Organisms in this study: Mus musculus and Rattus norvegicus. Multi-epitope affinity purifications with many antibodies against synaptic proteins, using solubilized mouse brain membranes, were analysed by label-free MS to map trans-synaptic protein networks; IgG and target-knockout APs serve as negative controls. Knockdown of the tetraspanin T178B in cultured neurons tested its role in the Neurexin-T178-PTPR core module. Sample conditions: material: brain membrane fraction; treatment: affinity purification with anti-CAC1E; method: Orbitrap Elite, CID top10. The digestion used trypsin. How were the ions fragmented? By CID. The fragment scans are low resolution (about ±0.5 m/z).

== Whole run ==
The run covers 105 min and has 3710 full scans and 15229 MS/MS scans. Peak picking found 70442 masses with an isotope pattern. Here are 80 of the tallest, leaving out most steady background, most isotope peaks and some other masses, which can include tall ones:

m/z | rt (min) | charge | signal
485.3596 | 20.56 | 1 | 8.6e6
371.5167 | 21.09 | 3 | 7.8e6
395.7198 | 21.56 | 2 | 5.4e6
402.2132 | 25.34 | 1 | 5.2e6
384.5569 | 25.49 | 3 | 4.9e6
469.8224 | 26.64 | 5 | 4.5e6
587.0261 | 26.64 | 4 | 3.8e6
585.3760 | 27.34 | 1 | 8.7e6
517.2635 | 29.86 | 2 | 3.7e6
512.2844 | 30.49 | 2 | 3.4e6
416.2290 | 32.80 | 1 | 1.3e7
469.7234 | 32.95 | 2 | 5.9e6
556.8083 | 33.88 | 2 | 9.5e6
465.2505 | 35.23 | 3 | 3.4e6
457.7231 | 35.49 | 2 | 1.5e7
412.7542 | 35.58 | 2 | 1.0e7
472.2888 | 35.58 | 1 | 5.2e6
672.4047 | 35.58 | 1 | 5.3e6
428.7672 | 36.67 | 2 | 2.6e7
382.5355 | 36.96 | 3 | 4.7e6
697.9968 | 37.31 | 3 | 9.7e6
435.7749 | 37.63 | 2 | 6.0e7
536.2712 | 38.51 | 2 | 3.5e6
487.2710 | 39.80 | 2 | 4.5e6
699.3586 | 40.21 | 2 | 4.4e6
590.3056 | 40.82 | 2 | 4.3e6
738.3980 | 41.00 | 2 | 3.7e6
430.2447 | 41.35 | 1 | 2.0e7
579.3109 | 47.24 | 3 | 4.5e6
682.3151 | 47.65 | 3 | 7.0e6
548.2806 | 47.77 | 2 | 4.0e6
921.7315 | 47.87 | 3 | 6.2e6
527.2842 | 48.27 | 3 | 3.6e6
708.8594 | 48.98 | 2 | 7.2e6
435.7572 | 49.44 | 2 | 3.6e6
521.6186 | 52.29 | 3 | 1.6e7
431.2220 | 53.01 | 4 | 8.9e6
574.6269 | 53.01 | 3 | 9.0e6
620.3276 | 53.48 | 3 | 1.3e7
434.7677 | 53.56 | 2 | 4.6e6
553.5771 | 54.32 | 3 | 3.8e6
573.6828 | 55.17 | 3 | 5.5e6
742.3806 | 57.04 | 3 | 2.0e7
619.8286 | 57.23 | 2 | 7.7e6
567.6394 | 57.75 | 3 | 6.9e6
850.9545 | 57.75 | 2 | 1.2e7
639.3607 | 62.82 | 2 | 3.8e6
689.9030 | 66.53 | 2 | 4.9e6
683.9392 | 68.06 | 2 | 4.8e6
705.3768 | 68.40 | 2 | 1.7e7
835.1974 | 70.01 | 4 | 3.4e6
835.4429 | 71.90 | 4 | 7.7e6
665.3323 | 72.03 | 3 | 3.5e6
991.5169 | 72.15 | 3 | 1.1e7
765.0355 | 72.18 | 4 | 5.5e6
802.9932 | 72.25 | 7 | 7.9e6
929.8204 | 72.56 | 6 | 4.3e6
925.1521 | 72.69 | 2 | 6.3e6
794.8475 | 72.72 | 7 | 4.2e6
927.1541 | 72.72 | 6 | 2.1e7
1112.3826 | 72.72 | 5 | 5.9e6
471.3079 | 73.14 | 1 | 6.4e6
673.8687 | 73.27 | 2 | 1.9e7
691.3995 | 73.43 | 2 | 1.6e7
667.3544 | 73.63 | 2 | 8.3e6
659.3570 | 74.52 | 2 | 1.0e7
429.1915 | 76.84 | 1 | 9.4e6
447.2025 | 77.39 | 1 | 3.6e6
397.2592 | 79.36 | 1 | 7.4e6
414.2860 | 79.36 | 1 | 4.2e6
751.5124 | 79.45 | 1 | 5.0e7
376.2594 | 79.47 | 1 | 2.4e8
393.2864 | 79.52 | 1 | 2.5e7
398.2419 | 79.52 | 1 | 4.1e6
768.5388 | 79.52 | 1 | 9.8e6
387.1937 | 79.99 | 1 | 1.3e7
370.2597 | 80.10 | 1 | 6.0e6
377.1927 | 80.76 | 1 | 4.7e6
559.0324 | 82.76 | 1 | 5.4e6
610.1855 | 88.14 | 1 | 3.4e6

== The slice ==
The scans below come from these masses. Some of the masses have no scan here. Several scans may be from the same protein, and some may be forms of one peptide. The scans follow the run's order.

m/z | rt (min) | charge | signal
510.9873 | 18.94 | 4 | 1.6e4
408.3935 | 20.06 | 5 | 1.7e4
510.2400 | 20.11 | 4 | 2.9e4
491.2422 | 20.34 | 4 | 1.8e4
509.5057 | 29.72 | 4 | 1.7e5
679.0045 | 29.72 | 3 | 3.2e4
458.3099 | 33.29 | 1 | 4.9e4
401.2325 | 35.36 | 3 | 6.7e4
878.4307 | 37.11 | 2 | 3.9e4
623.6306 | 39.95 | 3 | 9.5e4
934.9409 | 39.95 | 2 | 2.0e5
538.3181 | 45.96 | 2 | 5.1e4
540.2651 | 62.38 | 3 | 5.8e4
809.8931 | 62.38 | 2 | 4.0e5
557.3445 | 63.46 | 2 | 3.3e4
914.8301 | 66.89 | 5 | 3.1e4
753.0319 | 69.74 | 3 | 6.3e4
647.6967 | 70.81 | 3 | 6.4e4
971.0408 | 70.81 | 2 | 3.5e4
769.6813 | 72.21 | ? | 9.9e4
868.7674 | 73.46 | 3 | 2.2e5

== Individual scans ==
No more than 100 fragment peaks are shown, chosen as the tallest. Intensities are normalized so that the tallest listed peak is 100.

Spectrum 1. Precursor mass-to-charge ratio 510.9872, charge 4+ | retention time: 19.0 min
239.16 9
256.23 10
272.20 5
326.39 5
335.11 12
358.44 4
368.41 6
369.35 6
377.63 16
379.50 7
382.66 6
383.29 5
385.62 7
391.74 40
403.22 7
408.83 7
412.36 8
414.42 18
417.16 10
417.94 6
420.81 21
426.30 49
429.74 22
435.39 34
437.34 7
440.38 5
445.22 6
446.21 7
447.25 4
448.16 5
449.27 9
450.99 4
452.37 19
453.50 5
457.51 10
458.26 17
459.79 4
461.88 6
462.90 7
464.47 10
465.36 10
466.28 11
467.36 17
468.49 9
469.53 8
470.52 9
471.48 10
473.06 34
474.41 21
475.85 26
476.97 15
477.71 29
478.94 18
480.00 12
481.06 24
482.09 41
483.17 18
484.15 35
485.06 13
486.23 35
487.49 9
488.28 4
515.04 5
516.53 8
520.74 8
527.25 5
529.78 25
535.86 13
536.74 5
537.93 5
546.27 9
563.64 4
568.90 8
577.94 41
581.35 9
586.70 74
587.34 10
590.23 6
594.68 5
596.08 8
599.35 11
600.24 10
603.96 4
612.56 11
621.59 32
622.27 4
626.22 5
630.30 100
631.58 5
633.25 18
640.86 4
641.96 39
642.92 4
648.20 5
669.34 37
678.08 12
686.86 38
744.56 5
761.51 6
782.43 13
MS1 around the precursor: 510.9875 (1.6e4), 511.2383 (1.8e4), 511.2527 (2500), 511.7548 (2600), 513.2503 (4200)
Best candidate: VRPNSDLSNSTGQS[+79.9663]PHHK
How sure: 0.70
Also possible: VRPNSDLSNST[+79.9663]GQSPHHK, probability 0.15; other, probability 0.15
Protein: MAP/microtubule affinity-regulating kinase 3 (Mark3, Q03141, Mus musculus)
What each peak is for the leading candidate: b2-NH3 (239.16), b2 (256.23), b7^2 or y10^3 (391.74), b8^2 (435.39), b4-H2O (449.27), b4 (467.36), y9^2 (529.78), b10^2 (535.86), y11^2 (630.30), b6 (669.34), y12^2 (686.86), b7 (782.43)

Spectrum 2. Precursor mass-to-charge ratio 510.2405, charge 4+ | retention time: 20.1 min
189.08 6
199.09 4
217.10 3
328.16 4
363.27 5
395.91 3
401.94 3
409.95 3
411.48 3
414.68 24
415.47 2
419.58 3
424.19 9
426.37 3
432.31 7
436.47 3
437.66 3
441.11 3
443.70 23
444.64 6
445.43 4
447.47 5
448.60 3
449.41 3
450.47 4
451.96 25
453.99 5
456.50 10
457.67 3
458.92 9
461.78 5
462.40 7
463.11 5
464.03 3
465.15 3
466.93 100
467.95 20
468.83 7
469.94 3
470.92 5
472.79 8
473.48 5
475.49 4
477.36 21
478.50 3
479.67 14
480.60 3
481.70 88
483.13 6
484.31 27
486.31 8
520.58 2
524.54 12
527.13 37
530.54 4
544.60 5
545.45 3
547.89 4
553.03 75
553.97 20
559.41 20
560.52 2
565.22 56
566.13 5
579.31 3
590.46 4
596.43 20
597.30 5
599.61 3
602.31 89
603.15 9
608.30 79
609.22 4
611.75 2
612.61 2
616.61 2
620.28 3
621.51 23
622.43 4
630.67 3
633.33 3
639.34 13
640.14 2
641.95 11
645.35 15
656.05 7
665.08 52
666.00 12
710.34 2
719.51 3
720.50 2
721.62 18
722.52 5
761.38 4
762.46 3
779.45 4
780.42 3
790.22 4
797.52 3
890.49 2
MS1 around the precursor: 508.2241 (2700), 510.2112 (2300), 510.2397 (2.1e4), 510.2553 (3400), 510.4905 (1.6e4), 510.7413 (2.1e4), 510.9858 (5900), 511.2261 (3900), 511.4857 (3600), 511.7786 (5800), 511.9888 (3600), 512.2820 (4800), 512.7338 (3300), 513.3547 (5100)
Best candidate: DTENHISHGDGRQEVTSR
How sure: 0.99
Protein: MAP/microtubule affinity-regulating kinase 3 (Mark3, Q03141, Mus musculus)
What each peak is: b2 (217.10), y3 (363.27), y11^3 (414.68), y12^3 (443.70), y4 (462.40), y8^2 (466.93), y13^3 (481.70), y9^2 (524.54), y14^3 (527.13), y10^2 (553.03), y15^3 (565.22), y16^3 (608.30), y11^2 (621.51), y17^3 (641.95), y12^2 (665.08), b6 (710.34), y6 (719.51), y13^2 (721.62)

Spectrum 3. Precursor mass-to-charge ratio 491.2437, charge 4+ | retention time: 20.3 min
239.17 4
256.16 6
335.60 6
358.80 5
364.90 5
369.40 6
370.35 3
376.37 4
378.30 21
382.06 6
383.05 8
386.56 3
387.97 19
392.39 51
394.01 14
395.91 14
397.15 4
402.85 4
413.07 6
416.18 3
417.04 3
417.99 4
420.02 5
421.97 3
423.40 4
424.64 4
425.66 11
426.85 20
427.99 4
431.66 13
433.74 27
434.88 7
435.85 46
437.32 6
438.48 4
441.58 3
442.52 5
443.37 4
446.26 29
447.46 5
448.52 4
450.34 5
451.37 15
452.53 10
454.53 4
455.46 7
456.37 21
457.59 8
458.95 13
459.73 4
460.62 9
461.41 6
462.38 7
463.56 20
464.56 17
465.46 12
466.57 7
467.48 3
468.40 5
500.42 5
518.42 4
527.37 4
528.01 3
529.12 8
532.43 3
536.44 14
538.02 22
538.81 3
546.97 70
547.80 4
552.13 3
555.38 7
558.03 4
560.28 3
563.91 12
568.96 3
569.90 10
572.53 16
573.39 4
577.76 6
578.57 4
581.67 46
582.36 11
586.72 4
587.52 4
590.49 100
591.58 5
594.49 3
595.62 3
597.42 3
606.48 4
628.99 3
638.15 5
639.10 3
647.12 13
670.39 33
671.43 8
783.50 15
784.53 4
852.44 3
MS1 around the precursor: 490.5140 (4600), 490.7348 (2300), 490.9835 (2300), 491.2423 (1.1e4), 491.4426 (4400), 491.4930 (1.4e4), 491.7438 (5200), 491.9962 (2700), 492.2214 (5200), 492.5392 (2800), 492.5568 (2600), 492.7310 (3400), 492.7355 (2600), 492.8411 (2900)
Best candidate: VRPN[+0.9840]SDLSNSTGQSPHHK
How sure: 0.95
Protein: MAP/microtubule affinity-regulating kinase 3 (Mark3, Q03141, Mus musculus)
What each peak is: b2 (256.16), b7^2 (392.39), y11^3 (394.01), y7^2 (395.91), y12^3 (431.66), b8^2 (435.85), y8^2 (446.26), b10^2 (536.44), y10^2 (546.97), b5 (555.38), y16^3 (569.90), y11^2 (590.49), y12^2 (647.12), b6 (670.39), b6 M+1 (671.43), b7 (783.50), b7 M+1 (784.53)

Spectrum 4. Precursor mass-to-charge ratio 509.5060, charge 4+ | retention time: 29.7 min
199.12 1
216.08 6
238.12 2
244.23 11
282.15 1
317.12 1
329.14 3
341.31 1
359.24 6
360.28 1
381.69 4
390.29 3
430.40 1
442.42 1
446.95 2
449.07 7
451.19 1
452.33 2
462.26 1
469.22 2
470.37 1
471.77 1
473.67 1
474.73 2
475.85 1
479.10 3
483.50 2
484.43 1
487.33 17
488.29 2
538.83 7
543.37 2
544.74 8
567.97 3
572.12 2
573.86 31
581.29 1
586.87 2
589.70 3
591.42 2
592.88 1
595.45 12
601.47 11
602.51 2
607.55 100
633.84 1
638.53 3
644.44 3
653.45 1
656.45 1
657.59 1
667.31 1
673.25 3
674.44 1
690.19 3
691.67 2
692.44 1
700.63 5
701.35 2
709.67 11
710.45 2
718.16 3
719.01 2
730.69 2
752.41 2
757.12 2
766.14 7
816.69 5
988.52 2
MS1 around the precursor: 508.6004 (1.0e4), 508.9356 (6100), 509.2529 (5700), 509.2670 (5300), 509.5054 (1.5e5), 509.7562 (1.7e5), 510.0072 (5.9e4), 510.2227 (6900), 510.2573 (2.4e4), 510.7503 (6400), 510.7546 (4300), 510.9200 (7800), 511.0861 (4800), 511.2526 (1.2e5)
Best candidate: SQTSTADSDLKEDGIPSRK
How sure: 0.99
Protein: MAP/microtubule affinity-regulating kinase 3 (Mark3, Q03141, Mus musculus)
What each peak is: b2 (216.08), y4^2 (244.23), y3 (390.29), y4 (487.33), y4 M+1 (488.29), y15^3 (544.74), y16^3 (573.86), y17-H2O^3 (601.47), y17^3 (607.55), b14-H2O^2 (709.67), y15^2 (816.69), b10-H2O (988.52)

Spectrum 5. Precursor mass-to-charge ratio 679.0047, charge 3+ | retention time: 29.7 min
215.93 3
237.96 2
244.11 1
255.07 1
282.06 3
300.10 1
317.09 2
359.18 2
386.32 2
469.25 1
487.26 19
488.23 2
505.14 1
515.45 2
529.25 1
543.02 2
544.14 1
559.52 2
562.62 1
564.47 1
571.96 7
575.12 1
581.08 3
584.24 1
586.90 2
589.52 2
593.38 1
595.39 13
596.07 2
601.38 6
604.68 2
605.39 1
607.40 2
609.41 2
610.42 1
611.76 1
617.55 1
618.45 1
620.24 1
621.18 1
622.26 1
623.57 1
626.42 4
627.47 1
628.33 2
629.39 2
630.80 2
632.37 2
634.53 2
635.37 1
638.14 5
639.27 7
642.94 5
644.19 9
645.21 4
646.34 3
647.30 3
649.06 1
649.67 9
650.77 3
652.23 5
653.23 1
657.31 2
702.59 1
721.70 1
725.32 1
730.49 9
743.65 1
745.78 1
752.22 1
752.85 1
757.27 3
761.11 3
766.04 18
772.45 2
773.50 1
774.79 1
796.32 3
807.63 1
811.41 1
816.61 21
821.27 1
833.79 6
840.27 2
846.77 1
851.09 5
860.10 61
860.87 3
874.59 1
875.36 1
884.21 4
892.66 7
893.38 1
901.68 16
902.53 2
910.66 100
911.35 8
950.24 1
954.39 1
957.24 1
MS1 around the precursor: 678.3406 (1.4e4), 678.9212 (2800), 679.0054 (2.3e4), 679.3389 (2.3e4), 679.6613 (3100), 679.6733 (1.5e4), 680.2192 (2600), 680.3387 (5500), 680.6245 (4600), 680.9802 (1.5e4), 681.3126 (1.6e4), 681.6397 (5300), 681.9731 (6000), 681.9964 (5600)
Best candidate: SQTSTADSDLKEDGIPSRK
How sure: 0.99
Protein: MAP/microtubule affinity-regulating kinase 3 (Mark3, Q03141, Mus musculus)
What each peak is: y4 (487.26), y9^2 (515.45), y10^2 (571.96), y18-H2O^3 (644.19), y6 (657.31), y13^2 (730.49), y14^2 or b15-H2O^2 (766.04), y7 (772.45), y7 M+1 (773.50), y15^2 (816.61), y16^2 (860.10), y8 or y17-H2O^2 (901.68), y17^2 (910.66)

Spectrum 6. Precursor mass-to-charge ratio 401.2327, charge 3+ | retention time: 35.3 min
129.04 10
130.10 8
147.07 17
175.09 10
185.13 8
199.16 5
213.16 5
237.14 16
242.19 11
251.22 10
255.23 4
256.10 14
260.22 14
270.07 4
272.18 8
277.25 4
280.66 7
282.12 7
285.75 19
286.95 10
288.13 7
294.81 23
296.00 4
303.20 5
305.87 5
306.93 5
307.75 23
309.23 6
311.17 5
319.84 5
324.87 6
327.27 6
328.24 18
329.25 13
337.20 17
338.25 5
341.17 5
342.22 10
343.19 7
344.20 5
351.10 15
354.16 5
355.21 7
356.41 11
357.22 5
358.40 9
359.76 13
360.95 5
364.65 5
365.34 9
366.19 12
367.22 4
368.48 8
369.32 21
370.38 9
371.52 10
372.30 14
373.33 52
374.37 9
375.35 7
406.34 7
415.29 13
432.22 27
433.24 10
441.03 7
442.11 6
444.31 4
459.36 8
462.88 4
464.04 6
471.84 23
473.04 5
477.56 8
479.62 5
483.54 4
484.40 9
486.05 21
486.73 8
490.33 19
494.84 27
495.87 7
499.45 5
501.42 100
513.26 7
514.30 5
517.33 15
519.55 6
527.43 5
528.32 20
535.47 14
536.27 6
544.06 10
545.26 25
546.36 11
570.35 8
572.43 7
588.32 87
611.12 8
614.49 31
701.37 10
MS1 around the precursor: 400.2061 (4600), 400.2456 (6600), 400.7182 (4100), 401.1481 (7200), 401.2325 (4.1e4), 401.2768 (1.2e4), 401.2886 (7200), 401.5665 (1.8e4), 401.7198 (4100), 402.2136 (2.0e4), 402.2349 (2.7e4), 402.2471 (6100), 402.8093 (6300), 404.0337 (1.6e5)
Best candidate: KQDSEIQILK
How sure: 0.99
Protein: Nuclear valosin-containing protein-like (Nvl, Q9DBY8, Mus musculus)
What each peak is: y1 (147.07), y2-H2O (242.19), y2 (260.22), b5^2 (294.81), y5^2 (307.75), b3 or y6^2 (372.30), y3 (373.33), y3 M+1 (374.37), b7^2 (415.29), b4 (459.36), b8^2 (471.84), y4-NH3 (484.40), y4 (501.42), b9^2 or y9-H2O^2 (528.32), b5 (588.32), y5 (614.49), b6 (701.37)

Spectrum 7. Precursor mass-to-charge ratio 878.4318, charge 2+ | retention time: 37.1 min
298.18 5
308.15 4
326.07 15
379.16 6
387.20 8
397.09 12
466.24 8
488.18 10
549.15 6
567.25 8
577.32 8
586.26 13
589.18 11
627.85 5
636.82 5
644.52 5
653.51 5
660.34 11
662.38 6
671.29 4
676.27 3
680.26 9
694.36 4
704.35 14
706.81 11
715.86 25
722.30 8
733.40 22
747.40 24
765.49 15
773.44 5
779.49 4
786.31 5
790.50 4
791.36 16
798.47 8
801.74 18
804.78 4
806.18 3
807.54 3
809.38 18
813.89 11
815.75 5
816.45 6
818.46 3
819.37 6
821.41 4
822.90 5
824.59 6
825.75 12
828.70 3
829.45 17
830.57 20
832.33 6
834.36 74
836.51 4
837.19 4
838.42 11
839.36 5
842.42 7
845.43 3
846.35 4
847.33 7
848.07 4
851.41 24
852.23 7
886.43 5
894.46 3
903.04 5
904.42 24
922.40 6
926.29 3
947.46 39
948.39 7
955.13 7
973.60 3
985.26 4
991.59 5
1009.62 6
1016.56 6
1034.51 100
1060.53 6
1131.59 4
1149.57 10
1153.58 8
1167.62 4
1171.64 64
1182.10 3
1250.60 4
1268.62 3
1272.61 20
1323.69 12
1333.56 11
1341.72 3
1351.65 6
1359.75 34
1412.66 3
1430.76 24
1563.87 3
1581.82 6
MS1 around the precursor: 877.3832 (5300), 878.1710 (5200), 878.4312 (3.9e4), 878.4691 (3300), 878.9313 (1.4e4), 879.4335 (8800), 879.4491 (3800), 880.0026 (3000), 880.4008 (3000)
Best candidate: [+27.9949]-TPVASTHSISSATTPDR
How sure: 0.55
Also possible: T[+27.9949]PVASTHSISSATTPDR, probability 0.35
Protein: MAP/microtubule affinity-regulating kinase 3 (Mark3, Q03141, Mus musculus)
What each peak is for the leading candidate: a3 (298.18), b3-H2O (308.15), b3 (326.07), b4-H2O (379.16), y3 (387.20), b4 (397.09), b5-H2O (466.24), y4 (488.18), b6-H2O (567.25), y11^2 (586.26), y5 (589.18), y6 (660.34), y13^2 (680.26), a7 (694.36), b7-H2O (704.35), y14-H2O^2 (706.81), y14^2 (715.86), b7 (722.30), y7 (747.40), y15^2 (765.49), b8-H2O or b16^2 (791.36), b8 (809.38), y16^2 (813.89), y8-H2O (816.45), y8 (834.36), b9-H2O (904.42), b9 (922.40), y9 (947.46), y9 M+1 (948.39), b10-H2O (991.59), b10 (1009.62), y10-H2O (1016.56), y10 (1034.51), b12-H2O (1149.57), y11-H2O (1153.58), b12 (1167.62), y11 (1171.64), b13-H2O (1250.60), b13 (1268.62), y12 (1272.61), b14-H2O (1351.65), y13 (1359.75), y14-H2O (1412.66), y14 (1430.76), b16-H2O (1563.87), b16 (1581.82)

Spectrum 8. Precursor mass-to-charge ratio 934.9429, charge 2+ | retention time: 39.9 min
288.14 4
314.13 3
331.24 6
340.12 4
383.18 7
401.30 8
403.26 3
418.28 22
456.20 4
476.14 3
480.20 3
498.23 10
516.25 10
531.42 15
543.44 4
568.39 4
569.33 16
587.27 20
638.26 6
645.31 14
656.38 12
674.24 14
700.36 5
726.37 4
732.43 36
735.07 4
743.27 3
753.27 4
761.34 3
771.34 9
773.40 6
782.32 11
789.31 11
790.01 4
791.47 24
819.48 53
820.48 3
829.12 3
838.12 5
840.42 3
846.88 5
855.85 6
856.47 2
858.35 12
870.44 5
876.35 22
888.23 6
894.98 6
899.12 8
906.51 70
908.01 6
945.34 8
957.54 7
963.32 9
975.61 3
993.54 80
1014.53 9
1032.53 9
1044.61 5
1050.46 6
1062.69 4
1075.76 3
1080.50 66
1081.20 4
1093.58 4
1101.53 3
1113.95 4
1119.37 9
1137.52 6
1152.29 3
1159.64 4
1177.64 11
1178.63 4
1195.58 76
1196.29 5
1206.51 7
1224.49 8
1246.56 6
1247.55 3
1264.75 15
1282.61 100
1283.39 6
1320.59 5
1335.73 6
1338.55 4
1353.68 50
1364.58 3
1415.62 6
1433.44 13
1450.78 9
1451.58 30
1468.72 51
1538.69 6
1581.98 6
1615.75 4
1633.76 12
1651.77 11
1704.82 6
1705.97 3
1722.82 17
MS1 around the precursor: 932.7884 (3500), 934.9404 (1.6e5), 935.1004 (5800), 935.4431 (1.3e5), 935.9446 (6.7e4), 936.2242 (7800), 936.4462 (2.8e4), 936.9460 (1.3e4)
Best candidate: SAELDASDSSSSSNLSLAK
How sure: 0.99
Protein: MAP/microtubule affinity-regulating kinase 3 (Mark3, Q03141, Mus musculus)
What each peak is: b3 (288.14), y3-NH3 (314.13), y3 (331.24), b4-H2O (383.18), y4 (418.28), b5-H2O (498.23), b5 (516.25), y5 (531.42), b6-H2O (569.33), b6 (587.27), y6 (645.31), b7-H2O (656.38), b7 (674.24), y7 (732.43), a8 (761.34), b8-H2O (771.34), b8 (789.31), y16^2 (791.47), y8 (819.48), y8 M+1 (820.48), b9-H2O (858.35), b9 (876.35), y9 (906.51), b10-H2O (945.34), b10 (963.32), y10-H2O (975.61), y10 (993.54), b11-H2O (1032.53), b11 (1050.46), y11 (1080.50), b12-H2O (1119.37), b12 (1137.52), y12-H2O (1177.64), y12 (1195.58), b13-H2O (1206.51), b13 (1224.49), y13 (1282.61), b14-H2O (1320.59), y14-H2O (1335.73), b14 (1338.55), y14 (1353.68), b15 (1451.58), y15 (1468.72), b16 (1538.69), b17-H2O (1633.76), b17 (1651.77), b18-H2O (1704.82), b18-H2O M+1 (1705.97), b18 (1722.82)

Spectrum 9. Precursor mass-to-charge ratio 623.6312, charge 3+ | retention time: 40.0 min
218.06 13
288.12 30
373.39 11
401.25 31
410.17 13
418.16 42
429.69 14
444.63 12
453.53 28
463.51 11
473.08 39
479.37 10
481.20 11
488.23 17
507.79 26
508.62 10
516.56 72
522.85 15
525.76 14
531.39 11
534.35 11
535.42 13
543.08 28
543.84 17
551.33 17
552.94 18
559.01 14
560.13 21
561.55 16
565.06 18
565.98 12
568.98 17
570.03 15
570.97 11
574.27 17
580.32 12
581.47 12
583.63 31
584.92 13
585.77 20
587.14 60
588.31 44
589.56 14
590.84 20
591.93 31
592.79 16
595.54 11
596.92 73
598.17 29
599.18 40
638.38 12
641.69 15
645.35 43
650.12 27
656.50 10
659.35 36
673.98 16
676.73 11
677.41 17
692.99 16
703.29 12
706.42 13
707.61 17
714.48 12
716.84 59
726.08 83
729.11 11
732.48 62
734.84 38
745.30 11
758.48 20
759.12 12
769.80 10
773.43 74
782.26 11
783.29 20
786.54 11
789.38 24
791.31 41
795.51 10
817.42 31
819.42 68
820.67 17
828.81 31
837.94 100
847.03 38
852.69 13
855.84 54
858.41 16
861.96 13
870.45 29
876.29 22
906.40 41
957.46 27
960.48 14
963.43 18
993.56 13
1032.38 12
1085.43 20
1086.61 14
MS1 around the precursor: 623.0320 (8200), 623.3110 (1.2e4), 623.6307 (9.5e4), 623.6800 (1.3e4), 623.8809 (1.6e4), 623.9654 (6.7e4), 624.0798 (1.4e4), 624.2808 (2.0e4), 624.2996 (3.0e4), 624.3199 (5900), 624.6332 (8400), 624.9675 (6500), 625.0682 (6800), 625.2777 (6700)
Same neutral mass as scan 8, at another charge and at about the same time. Shared peaks include that scan's y4, y5, y6, y7, y8, y9, y10 and y16^2.
Best candidate: SAELDASDSSSSSNLSLAK
How sure: 0.99
Protein: MAP/microtubule affinity-regulating kinase 3 (Mark3, Q03141, Mus musculus)
What each peak is: y2 (218.06), b3 (288.12), b4 (401.25), y4 (418.16), b11^2 (525.76), y5 (531.39), b6 (587.14), y13^2 (641.69), y6 (645.35), y14^2 (677.41), b15^2 or y15-H2O^2 (726.08), y7 (732.48), y15^2 (734.84), b16^2 (769.80), b8 (789.38), y16^2 (791.31), b17-H2O^2 (817.42), y8 (819.42), y17^2 (855.84), b18^2 (861.96), b9 (876.29), y9 (906.40), b10 (963.43), y10 (993.56)

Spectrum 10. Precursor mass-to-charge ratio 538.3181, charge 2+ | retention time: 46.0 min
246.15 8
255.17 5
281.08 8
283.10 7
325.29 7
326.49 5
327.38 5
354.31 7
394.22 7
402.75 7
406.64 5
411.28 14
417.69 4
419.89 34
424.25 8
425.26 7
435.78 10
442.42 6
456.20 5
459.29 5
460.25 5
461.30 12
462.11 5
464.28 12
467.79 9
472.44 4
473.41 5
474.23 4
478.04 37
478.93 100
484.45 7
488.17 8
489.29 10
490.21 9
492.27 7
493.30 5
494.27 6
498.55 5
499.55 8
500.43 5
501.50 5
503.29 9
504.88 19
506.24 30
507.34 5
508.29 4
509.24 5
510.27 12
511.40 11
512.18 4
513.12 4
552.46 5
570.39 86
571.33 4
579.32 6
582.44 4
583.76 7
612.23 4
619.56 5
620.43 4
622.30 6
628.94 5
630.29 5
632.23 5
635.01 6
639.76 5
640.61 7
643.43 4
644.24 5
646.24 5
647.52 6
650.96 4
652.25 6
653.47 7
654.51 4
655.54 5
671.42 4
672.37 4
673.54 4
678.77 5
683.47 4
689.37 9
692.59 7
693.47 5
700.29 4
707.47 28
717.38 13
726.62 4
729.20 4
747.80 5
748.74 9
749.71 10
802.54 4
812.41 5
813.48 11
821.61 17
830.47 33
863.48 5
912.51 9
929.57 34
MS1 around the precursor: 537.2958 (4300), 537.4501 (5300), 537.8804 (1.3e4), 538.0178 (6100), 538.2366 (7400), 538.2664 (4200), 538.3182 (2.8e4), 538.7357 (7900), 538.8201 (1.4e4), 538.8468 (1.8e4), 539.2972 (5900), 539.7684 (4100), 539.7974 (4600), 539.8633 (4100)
Best candidate: [+27.9949]-ILNHPNIVK
How sure: 0.85
Also possible: other, probability 0.15
Protein: MAP/microtubule affinity-regulating kinase 3 (Mark3, Q03141, Mus musculus) (or a close relative)
What each peak is: y2 (246.15), b2 (255.17), y7^2 (411.28), y8^2 (467.79), y4 (473.41), b4-NH3 (489.29), b4 (506.24), b4 M+1 (507.34), y5 (570.39), y5 M+1 (571.33), a6 or y6-H2O (689.37), y6 (707.47), b6 (717.38), b7-NH3 (813.48), y7 (821.61), b7 (830.47), b8-NH3 (912.51), b8 (929.57)

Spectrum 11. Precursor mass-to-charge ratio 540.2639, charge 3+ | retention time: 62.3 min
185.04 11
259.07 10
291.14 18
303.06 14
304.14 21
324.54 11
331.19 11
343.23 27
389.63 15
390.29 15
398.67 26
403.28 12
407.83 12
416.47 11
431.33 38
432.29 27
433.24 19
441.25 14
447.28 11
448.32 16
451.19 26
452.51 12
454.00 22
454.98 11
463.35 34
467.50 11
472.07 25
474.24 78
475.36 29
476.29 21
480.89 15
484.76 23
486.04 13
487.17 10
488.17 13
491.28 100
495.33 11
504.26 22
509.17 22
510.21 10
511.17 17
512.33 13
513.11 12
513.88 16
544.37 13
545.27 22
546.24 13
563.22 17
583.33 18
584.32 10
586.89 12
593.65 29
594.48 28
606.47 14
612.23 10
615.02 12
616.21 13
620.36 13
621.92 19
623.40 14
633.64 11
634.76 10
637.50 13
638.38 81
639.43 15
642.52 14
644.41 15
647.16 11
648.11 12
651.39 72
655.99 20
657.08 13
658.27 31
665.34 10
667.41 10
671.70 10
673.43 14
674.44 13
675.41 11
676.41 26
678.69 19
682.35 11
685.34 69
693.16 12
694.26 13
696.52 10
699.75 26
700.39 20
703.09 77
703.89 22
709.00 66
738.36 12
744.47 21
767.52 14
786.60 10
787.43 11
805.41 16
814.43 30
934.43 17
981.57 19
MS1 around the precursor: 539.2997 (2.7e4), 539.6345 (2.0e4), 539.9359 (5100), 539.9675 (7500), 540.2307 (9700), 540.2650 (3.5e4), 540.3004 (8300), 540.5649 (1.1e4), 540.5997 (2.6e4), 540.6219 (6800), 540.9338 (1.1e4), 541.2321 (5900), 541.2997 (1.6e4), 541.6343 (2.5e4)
Best candidate: IADFGFSNEFTVGSK
How sure: 0.99
Protein: MAP/microtubule affinity-regulating kinase 3 (Mark3, Q03141, Mus musculus)
What each peak is: b2 (185.04), y3 (291.14), y4 (390.29), y8^2 (441.25), b4 (447.28), y9^2 (484.76), y5 (491.28), b5 (504.26), y11^2 (586.89), y6 (638.38), y6 M+1 (639.43), b6 (651.39), b7 (738.36), y7 (767.52), b9 (981.57)

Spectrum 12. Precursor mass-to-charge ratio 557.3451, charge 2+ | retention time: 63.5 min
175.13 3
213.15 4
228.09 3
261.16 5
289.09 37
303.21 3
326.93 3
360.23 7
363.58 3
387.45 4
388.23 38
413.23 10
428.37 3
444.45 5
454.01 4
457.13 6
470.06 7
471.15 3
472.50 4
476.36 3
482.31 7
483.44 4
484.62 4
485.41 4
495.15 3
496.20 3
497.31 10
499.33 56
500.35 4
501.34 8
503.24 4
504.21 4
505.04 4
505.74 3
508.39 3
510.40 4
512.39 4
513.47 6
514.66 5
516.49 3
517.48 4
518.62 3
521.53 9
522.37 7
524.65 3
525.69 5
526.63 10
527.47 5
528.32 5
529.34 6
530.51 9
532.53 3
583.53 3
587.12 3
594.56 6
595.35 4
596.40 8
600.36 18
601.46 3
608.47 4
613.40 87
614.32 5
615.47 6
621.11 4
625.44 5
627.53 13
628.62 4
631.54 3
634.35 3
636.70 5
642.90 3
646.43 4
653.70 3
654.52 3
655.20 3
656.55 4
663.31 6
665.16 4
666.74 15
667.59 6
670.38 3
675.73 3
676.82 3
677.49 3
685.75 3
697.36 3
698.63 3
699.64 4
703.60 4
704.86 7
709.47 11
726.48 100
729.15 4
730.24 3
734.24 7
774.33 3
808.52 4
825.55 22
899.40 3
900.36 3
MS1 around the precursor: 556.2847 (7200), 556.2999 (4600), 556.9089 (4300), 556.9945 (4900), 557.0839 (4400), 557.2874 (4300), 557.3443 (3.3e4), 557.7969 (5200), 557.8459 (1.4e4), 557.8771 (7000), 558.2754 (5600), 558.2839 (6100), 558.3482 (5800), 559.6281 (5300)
Best candidate: [+27.9949]-FLVLNPVKR
How sure: 0.85
Also possible: other, probability 0.15
Protein: MAP/microtubule affinity-regulating kinase 3 (Mark3, Q03141, Mus musculus)
What each peak is: y1 (175.13), a2 (261.16), b2 (289.09), y2 (303.21), a3 (360.23), b3 (388.23), y7^2 (413.23), y4-NH3 (482.31), y4 (499.33), y4 M+1 (500.35), b4 (501.34), y5-NH3 (596.40), y5 (613.40), y5 M+1 (614.32), y6-NH3 (709.47), y6 (726.48), y7-NH3 (808.52), y7 (825.55)

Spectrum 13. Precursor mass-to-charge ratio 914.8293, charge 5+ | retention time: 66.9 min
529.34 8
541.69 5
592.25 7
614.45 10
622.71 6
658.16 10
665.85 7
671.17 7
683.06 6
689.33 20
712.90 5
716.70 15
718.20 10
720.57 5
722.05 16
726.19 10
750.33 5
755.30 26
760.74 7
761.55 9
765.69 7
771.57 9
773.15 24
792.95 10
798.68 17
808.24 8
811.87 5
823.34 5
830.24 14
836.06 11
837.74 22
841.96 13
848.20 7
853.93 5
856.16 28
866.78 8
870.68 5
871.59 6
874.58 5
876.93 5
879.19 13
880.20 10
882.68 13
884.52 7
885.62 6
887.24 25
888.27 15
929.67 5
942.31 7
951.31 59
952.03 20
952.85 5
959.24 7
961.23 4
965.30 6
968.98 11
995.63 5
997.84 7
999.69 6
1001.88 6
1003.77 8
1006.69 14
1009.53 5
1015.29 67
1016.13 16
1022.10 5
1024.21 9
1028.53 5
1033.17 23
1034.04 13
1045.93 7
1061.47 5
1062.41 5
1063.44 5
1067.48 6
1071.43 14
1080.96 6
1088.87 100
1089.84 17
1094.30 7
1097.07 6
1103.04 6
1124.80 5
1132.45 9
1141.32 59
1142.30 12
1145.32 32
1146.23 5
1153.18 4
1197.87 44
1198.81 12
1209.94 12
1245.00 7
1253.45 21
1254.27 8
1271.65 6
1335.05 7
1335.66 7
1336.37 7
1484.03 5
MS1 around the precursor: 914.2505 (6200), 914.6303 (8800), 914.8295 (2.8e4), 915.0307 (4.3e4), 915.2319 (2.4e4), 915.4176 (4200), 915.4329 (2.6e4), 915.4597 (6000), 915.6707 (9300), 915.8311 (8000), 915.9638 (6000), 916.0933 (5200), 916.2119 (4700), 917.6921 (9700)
Best candidate: KPQSYEDHIESQ[+0.9840]SEDQYSELFQVQEITTDDIDLEPEKR
How sure: 0.35
Also possible: KPQSYEDHIESQSEDQ[+0.9840]YSELFQVQEITTDDIDLEPEKR, probability 0.25; KPQ[+0.9840]SYEDHIESQSEDQYSELFQVQEITTDDIDLEPEKR, probability 0.10; KPQSYEDHIESQSEDQYSELFQ[+0.9840]VQEITTDDIDLEPEKR, probability 0.05; other, probability 0.25
Protein: DmX-like protein 2 (Dmxl2, Q8BPN8, Mus musculus), if the peptide is right
What each peak is for the leading candidate: y4 (529.34), b10^2 (614.45), y5 or b11^2 (658.16), b19^3 (761.55), y6 (771.57), y13^2 (773.15), y21^3 (836.06), y16^2 (951.31), b16^2 (952.03), y8 (999.69), y17^2 (1015.29), y18^2 (1088.87), b19-H2O^2 (1132.45), b19^2 (1141.32), y19^2 (1145.32), b20^2 (1197.87), y20^2 (1209.94), y21^2 (1253.45), b21^2 (1271.65), b22^2 (1335.66)

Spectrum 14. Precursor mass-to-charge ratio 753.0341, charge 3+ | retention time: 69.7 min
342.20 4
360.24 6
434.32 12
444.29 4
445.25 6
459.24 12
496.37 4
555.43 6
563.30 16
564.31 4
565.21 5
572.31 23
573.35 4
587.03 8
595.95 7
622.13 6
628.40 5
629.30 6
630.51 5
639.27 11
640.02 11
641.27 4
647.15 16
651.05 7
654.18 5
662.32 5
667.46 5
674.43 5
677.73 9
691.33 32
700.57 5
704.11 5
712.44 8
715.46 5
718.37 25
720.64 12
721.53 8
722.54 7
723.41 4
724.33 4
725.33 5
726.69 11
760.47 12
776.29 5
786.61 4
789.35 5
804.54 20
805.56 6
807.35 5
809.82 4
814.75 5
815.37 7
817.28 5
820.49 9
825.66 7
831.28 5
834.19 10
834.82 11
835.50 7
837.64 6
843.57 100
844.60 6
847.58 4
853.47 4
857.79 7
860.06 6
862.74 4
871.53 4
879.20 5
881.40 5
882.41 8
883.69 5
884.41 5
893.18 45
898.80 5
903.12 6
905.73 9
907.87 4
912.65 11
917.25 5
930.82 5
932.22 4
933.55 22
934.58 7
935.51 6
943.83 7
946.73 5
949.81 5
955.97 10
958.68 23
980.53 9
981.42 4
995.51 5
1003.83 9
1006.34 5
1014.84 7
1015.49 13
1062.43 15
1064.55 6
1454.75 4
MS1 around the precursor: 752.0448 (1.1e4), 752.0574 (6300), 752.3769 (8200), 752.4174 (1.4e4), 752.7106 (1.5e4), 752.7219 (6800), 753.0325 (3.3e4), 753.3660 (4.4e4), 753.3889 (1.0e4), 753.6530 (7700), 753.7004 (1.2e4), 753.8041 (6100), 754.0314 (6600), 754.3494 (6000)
Best candidate: IDIMVGMGYSQEEIQESLSK
How sure: 0.99
Protein: MAP/microtubule affinity-regulating kinase 3 (Mark3, Q03141, Mus musculus)
What each peak is: b3 (342.20), y4 (434.32), y5 (563.30), y5 M+1 (564.31), b5 (572.31), b5 M+1 (573.35), y10^2 (595.95), b6 (629.30), y11^2 (639.27), y6-NH3 (674.43), y6 (691.33), b13-H2O^2 (718.37), b7 (760.47), y7 (804.54), y7 M+1 (805.56), y15^2 (843.57), y16^2 (893.18), b16^2 (912.65), y8 (933.55), y8 M+1 (934.58), b17^2 (955.97), y17^2 (958.68), b9 (980.53), b9 M+1 (981.42), y9 (1062.43)

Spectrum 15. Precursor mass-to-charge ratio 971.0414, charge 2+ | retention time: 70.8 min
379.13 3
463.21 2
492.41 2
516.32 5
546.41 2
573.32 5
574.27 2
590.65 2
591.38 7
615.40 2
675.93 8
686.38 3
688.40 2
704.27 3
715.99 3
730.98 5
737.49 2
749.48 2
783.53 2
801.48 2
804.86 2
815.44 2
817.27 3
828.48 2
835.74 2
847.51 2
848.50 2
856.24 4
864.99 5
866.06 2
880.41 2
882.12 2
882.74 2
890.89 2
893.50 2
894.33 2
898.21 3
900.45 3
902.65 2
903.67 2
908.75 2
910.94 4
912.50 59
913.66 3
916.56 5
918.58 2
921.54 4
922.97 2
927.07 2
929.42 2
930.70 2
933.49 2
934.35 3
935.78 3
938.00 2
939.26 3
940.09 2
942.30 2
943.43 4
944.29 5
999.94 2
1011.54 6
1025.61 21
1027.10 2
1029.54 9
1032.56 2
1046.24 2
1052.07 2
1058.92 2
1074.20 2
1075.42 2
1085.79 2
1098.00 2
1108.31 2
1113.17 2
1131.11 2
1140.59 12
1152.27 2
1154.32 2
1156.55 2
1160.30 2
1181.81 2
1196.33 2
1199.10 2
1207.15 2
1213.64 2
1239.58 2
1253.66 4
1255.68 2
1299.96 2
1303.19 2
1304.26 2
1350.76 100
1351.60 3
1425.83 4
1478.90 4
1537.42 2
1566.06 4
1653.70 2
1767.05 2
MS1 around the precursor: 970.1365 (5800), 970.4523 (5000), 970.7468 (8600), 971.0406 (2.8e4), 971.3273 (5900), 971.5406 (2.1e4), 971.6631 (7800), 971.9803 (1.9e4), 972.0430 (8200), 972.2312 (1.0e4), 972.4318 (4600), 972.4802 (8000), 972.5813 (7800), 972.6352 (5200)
Best candidate: LVYSQPLDLPEAVEVIR
How sure: 0.99
Protein: DmX-like protein 2 (Dmxl2, Q8BPN8, Mus musculus)
What each peak is: y4 (516.32), b5-H2O (573.32), b5 (591.38), y5 (615.40), y12^2 (675.93), y6 (686.38), y15^2 (864.99), y8 (912.50), y8 M+1 (913.66), b8 (916.56), b9-H2O (1011.54), y9 (1025.61), b9 (1029.54), y10 (1140.59), y11 (1253.66), y12 (1350.76), y12 M+1 (1351.60), b13 (1425.83), y13 (1478.90), b16 (1767.05)

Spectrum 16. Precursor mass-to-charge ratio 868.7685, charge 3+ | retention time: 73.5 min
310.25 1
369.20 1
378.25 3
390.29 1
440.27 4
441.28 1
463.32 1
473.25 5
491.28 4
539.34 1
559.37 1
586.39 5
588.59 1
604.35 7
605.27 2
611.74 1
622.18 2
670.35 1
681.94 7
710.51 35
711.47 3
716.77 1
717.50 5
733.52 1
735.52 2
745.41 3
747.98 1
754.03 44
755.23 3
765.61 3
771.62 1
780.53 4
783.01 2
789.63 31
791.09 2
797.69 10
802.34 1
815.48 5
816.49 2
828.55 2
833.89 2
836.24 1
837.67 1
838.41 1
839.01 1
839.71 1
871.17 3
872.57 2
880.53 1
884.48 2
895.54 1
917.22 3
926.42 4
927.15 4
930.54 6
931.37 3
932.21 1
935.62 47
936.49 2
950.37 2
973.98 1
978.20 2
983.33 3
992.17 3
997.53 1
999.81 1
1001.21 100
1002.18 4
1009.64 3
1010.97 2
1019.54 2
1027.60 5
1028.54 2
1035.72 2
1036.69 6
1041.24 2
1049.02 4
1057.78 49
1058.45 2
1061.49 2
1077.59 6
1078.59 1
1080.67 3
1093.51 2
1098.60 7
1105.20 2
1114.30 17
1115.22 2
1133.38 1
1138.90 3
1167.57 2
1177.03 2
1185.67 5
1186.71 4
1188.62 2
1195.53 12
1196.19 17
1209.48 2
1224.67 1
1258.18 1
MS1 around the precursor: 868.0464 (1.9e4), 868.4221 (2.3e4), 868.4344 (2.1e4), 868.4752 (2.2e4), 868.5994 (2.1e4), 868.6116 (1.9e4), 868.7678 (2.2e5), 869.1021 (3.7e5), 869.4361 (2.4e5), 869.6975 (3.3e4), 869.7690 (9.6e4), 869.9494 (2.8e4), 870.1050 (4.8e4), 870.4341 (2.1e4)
Best candidate: TLYLIMEYASGGEVFDYLVAHGR
How sure: 0.99
Protein: MAP/microtubule affinity-regulating kinase 3 (Mark3, Q03141, Mus musculus)
What each peak is: b3 (378.25), y4 (440.27), y4 M+1 (441.28), b4 (491.28), b5-H2O (586.39), b5 (604.35), b5 M+1 (605.27), y12^2 (681.94), y13^2 (710.51), b6-H2O (717.50), y14^2 (754.03), y15^2 (789.63), y21^3 (797.69), y7 (815.48), y7 M+1 (816.49), y16^2 (871.17), y8 (930.54), y8 M+1 (931.37), y17^2 (935.62), y18^2 (1001.21), b8-H2O (1009.64), b8 (1027.60), b8 M+1 (1028.54), y19^2 (1057.78), y9 (1077.59), y9 M+1 (1078.59), b9-H2O (1080.67), b9 (1098.60), y20^2 (1114.30), b10 (1185.67), y21^2 (1195.53)

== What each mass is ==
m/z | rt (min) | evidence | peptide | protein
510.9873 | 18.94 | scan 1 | VRPNSDLSNSTGQS[+79.9663]PHHK (site uncertain) | Mark3
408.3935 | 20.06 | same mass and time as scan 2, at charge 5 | DTENHISHGDGRQEVTSR | Mark3
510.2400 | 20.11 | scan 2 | DTENHISHGDGRQEVTSR | Mark3
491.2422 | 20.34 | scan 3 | VRPN[+0.9840]SDLSNSTGQSPHHK | Mark3
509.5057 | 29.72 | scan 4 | SQTSTADSDLKEDGIPSRK | Mark3
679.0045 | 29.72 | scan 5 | SQTSTADSDLKEDGIPSRK | Mark3
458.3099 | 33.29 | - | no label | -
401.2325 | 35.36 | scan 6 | KQDSEIQILK | Nvl
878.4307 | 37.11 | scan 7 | [+27.9949]-TPVASTHSISSATTPDR (site uncertain) | Mark3
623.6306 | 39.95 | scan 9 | SAELDASDSSSSSNLSLAK | Mark3
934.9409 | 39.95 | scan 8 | SAELDASDSSSSSNLSLAK | Mark3
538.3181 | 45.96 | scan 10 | [+27.9949]-ILNHPNIVK | Mark3 (or a close relative)
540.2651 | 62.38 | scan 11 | IADFGFSNEFTVGSK | Mark3
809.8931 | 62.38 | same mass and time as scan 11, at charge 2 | IADFGFSNEFTVGSK | Mark3
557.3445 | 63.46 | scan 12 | [+27.9949]-FLVLNPVKR | Mark3
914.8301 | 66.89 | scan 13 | KPQSYEDHIESQ[+0.9840]SEDQYSELFQVQEITTDDIDLEPEKR (only a guess) | Dmxl2, if the peptide is right
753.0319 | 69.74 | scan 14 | IDIMVGMGYSQEEIQESLSK | Mark3
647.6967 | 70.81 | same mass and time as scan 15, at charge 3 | LVYSQPLDLPEAVEVIR | Dmxl2
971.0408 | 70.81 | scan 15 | LVYSQPLDLPEAVEVIR | Dmxl2
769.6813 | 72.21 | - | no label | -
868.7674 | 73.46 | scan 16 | TLYLIMEYASGGEVFDYLVAHGR | Mark3

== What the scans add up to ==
- Scans 1, 2, 3, 4, 5, 7, 8, 9, 10, 11, 12, 14 and 16: 10 peptides of MAP/microtubule affinity-regulating kinase 3 (Mark3, Q03141, Mus musculus). These scans cover residues 14-31, 109-117, 127-149, 194-208, 287-295, 332-351, 368-404, 436-454 and 536-552 of its 753 residues. 1 of the peptides could also come from a close relative.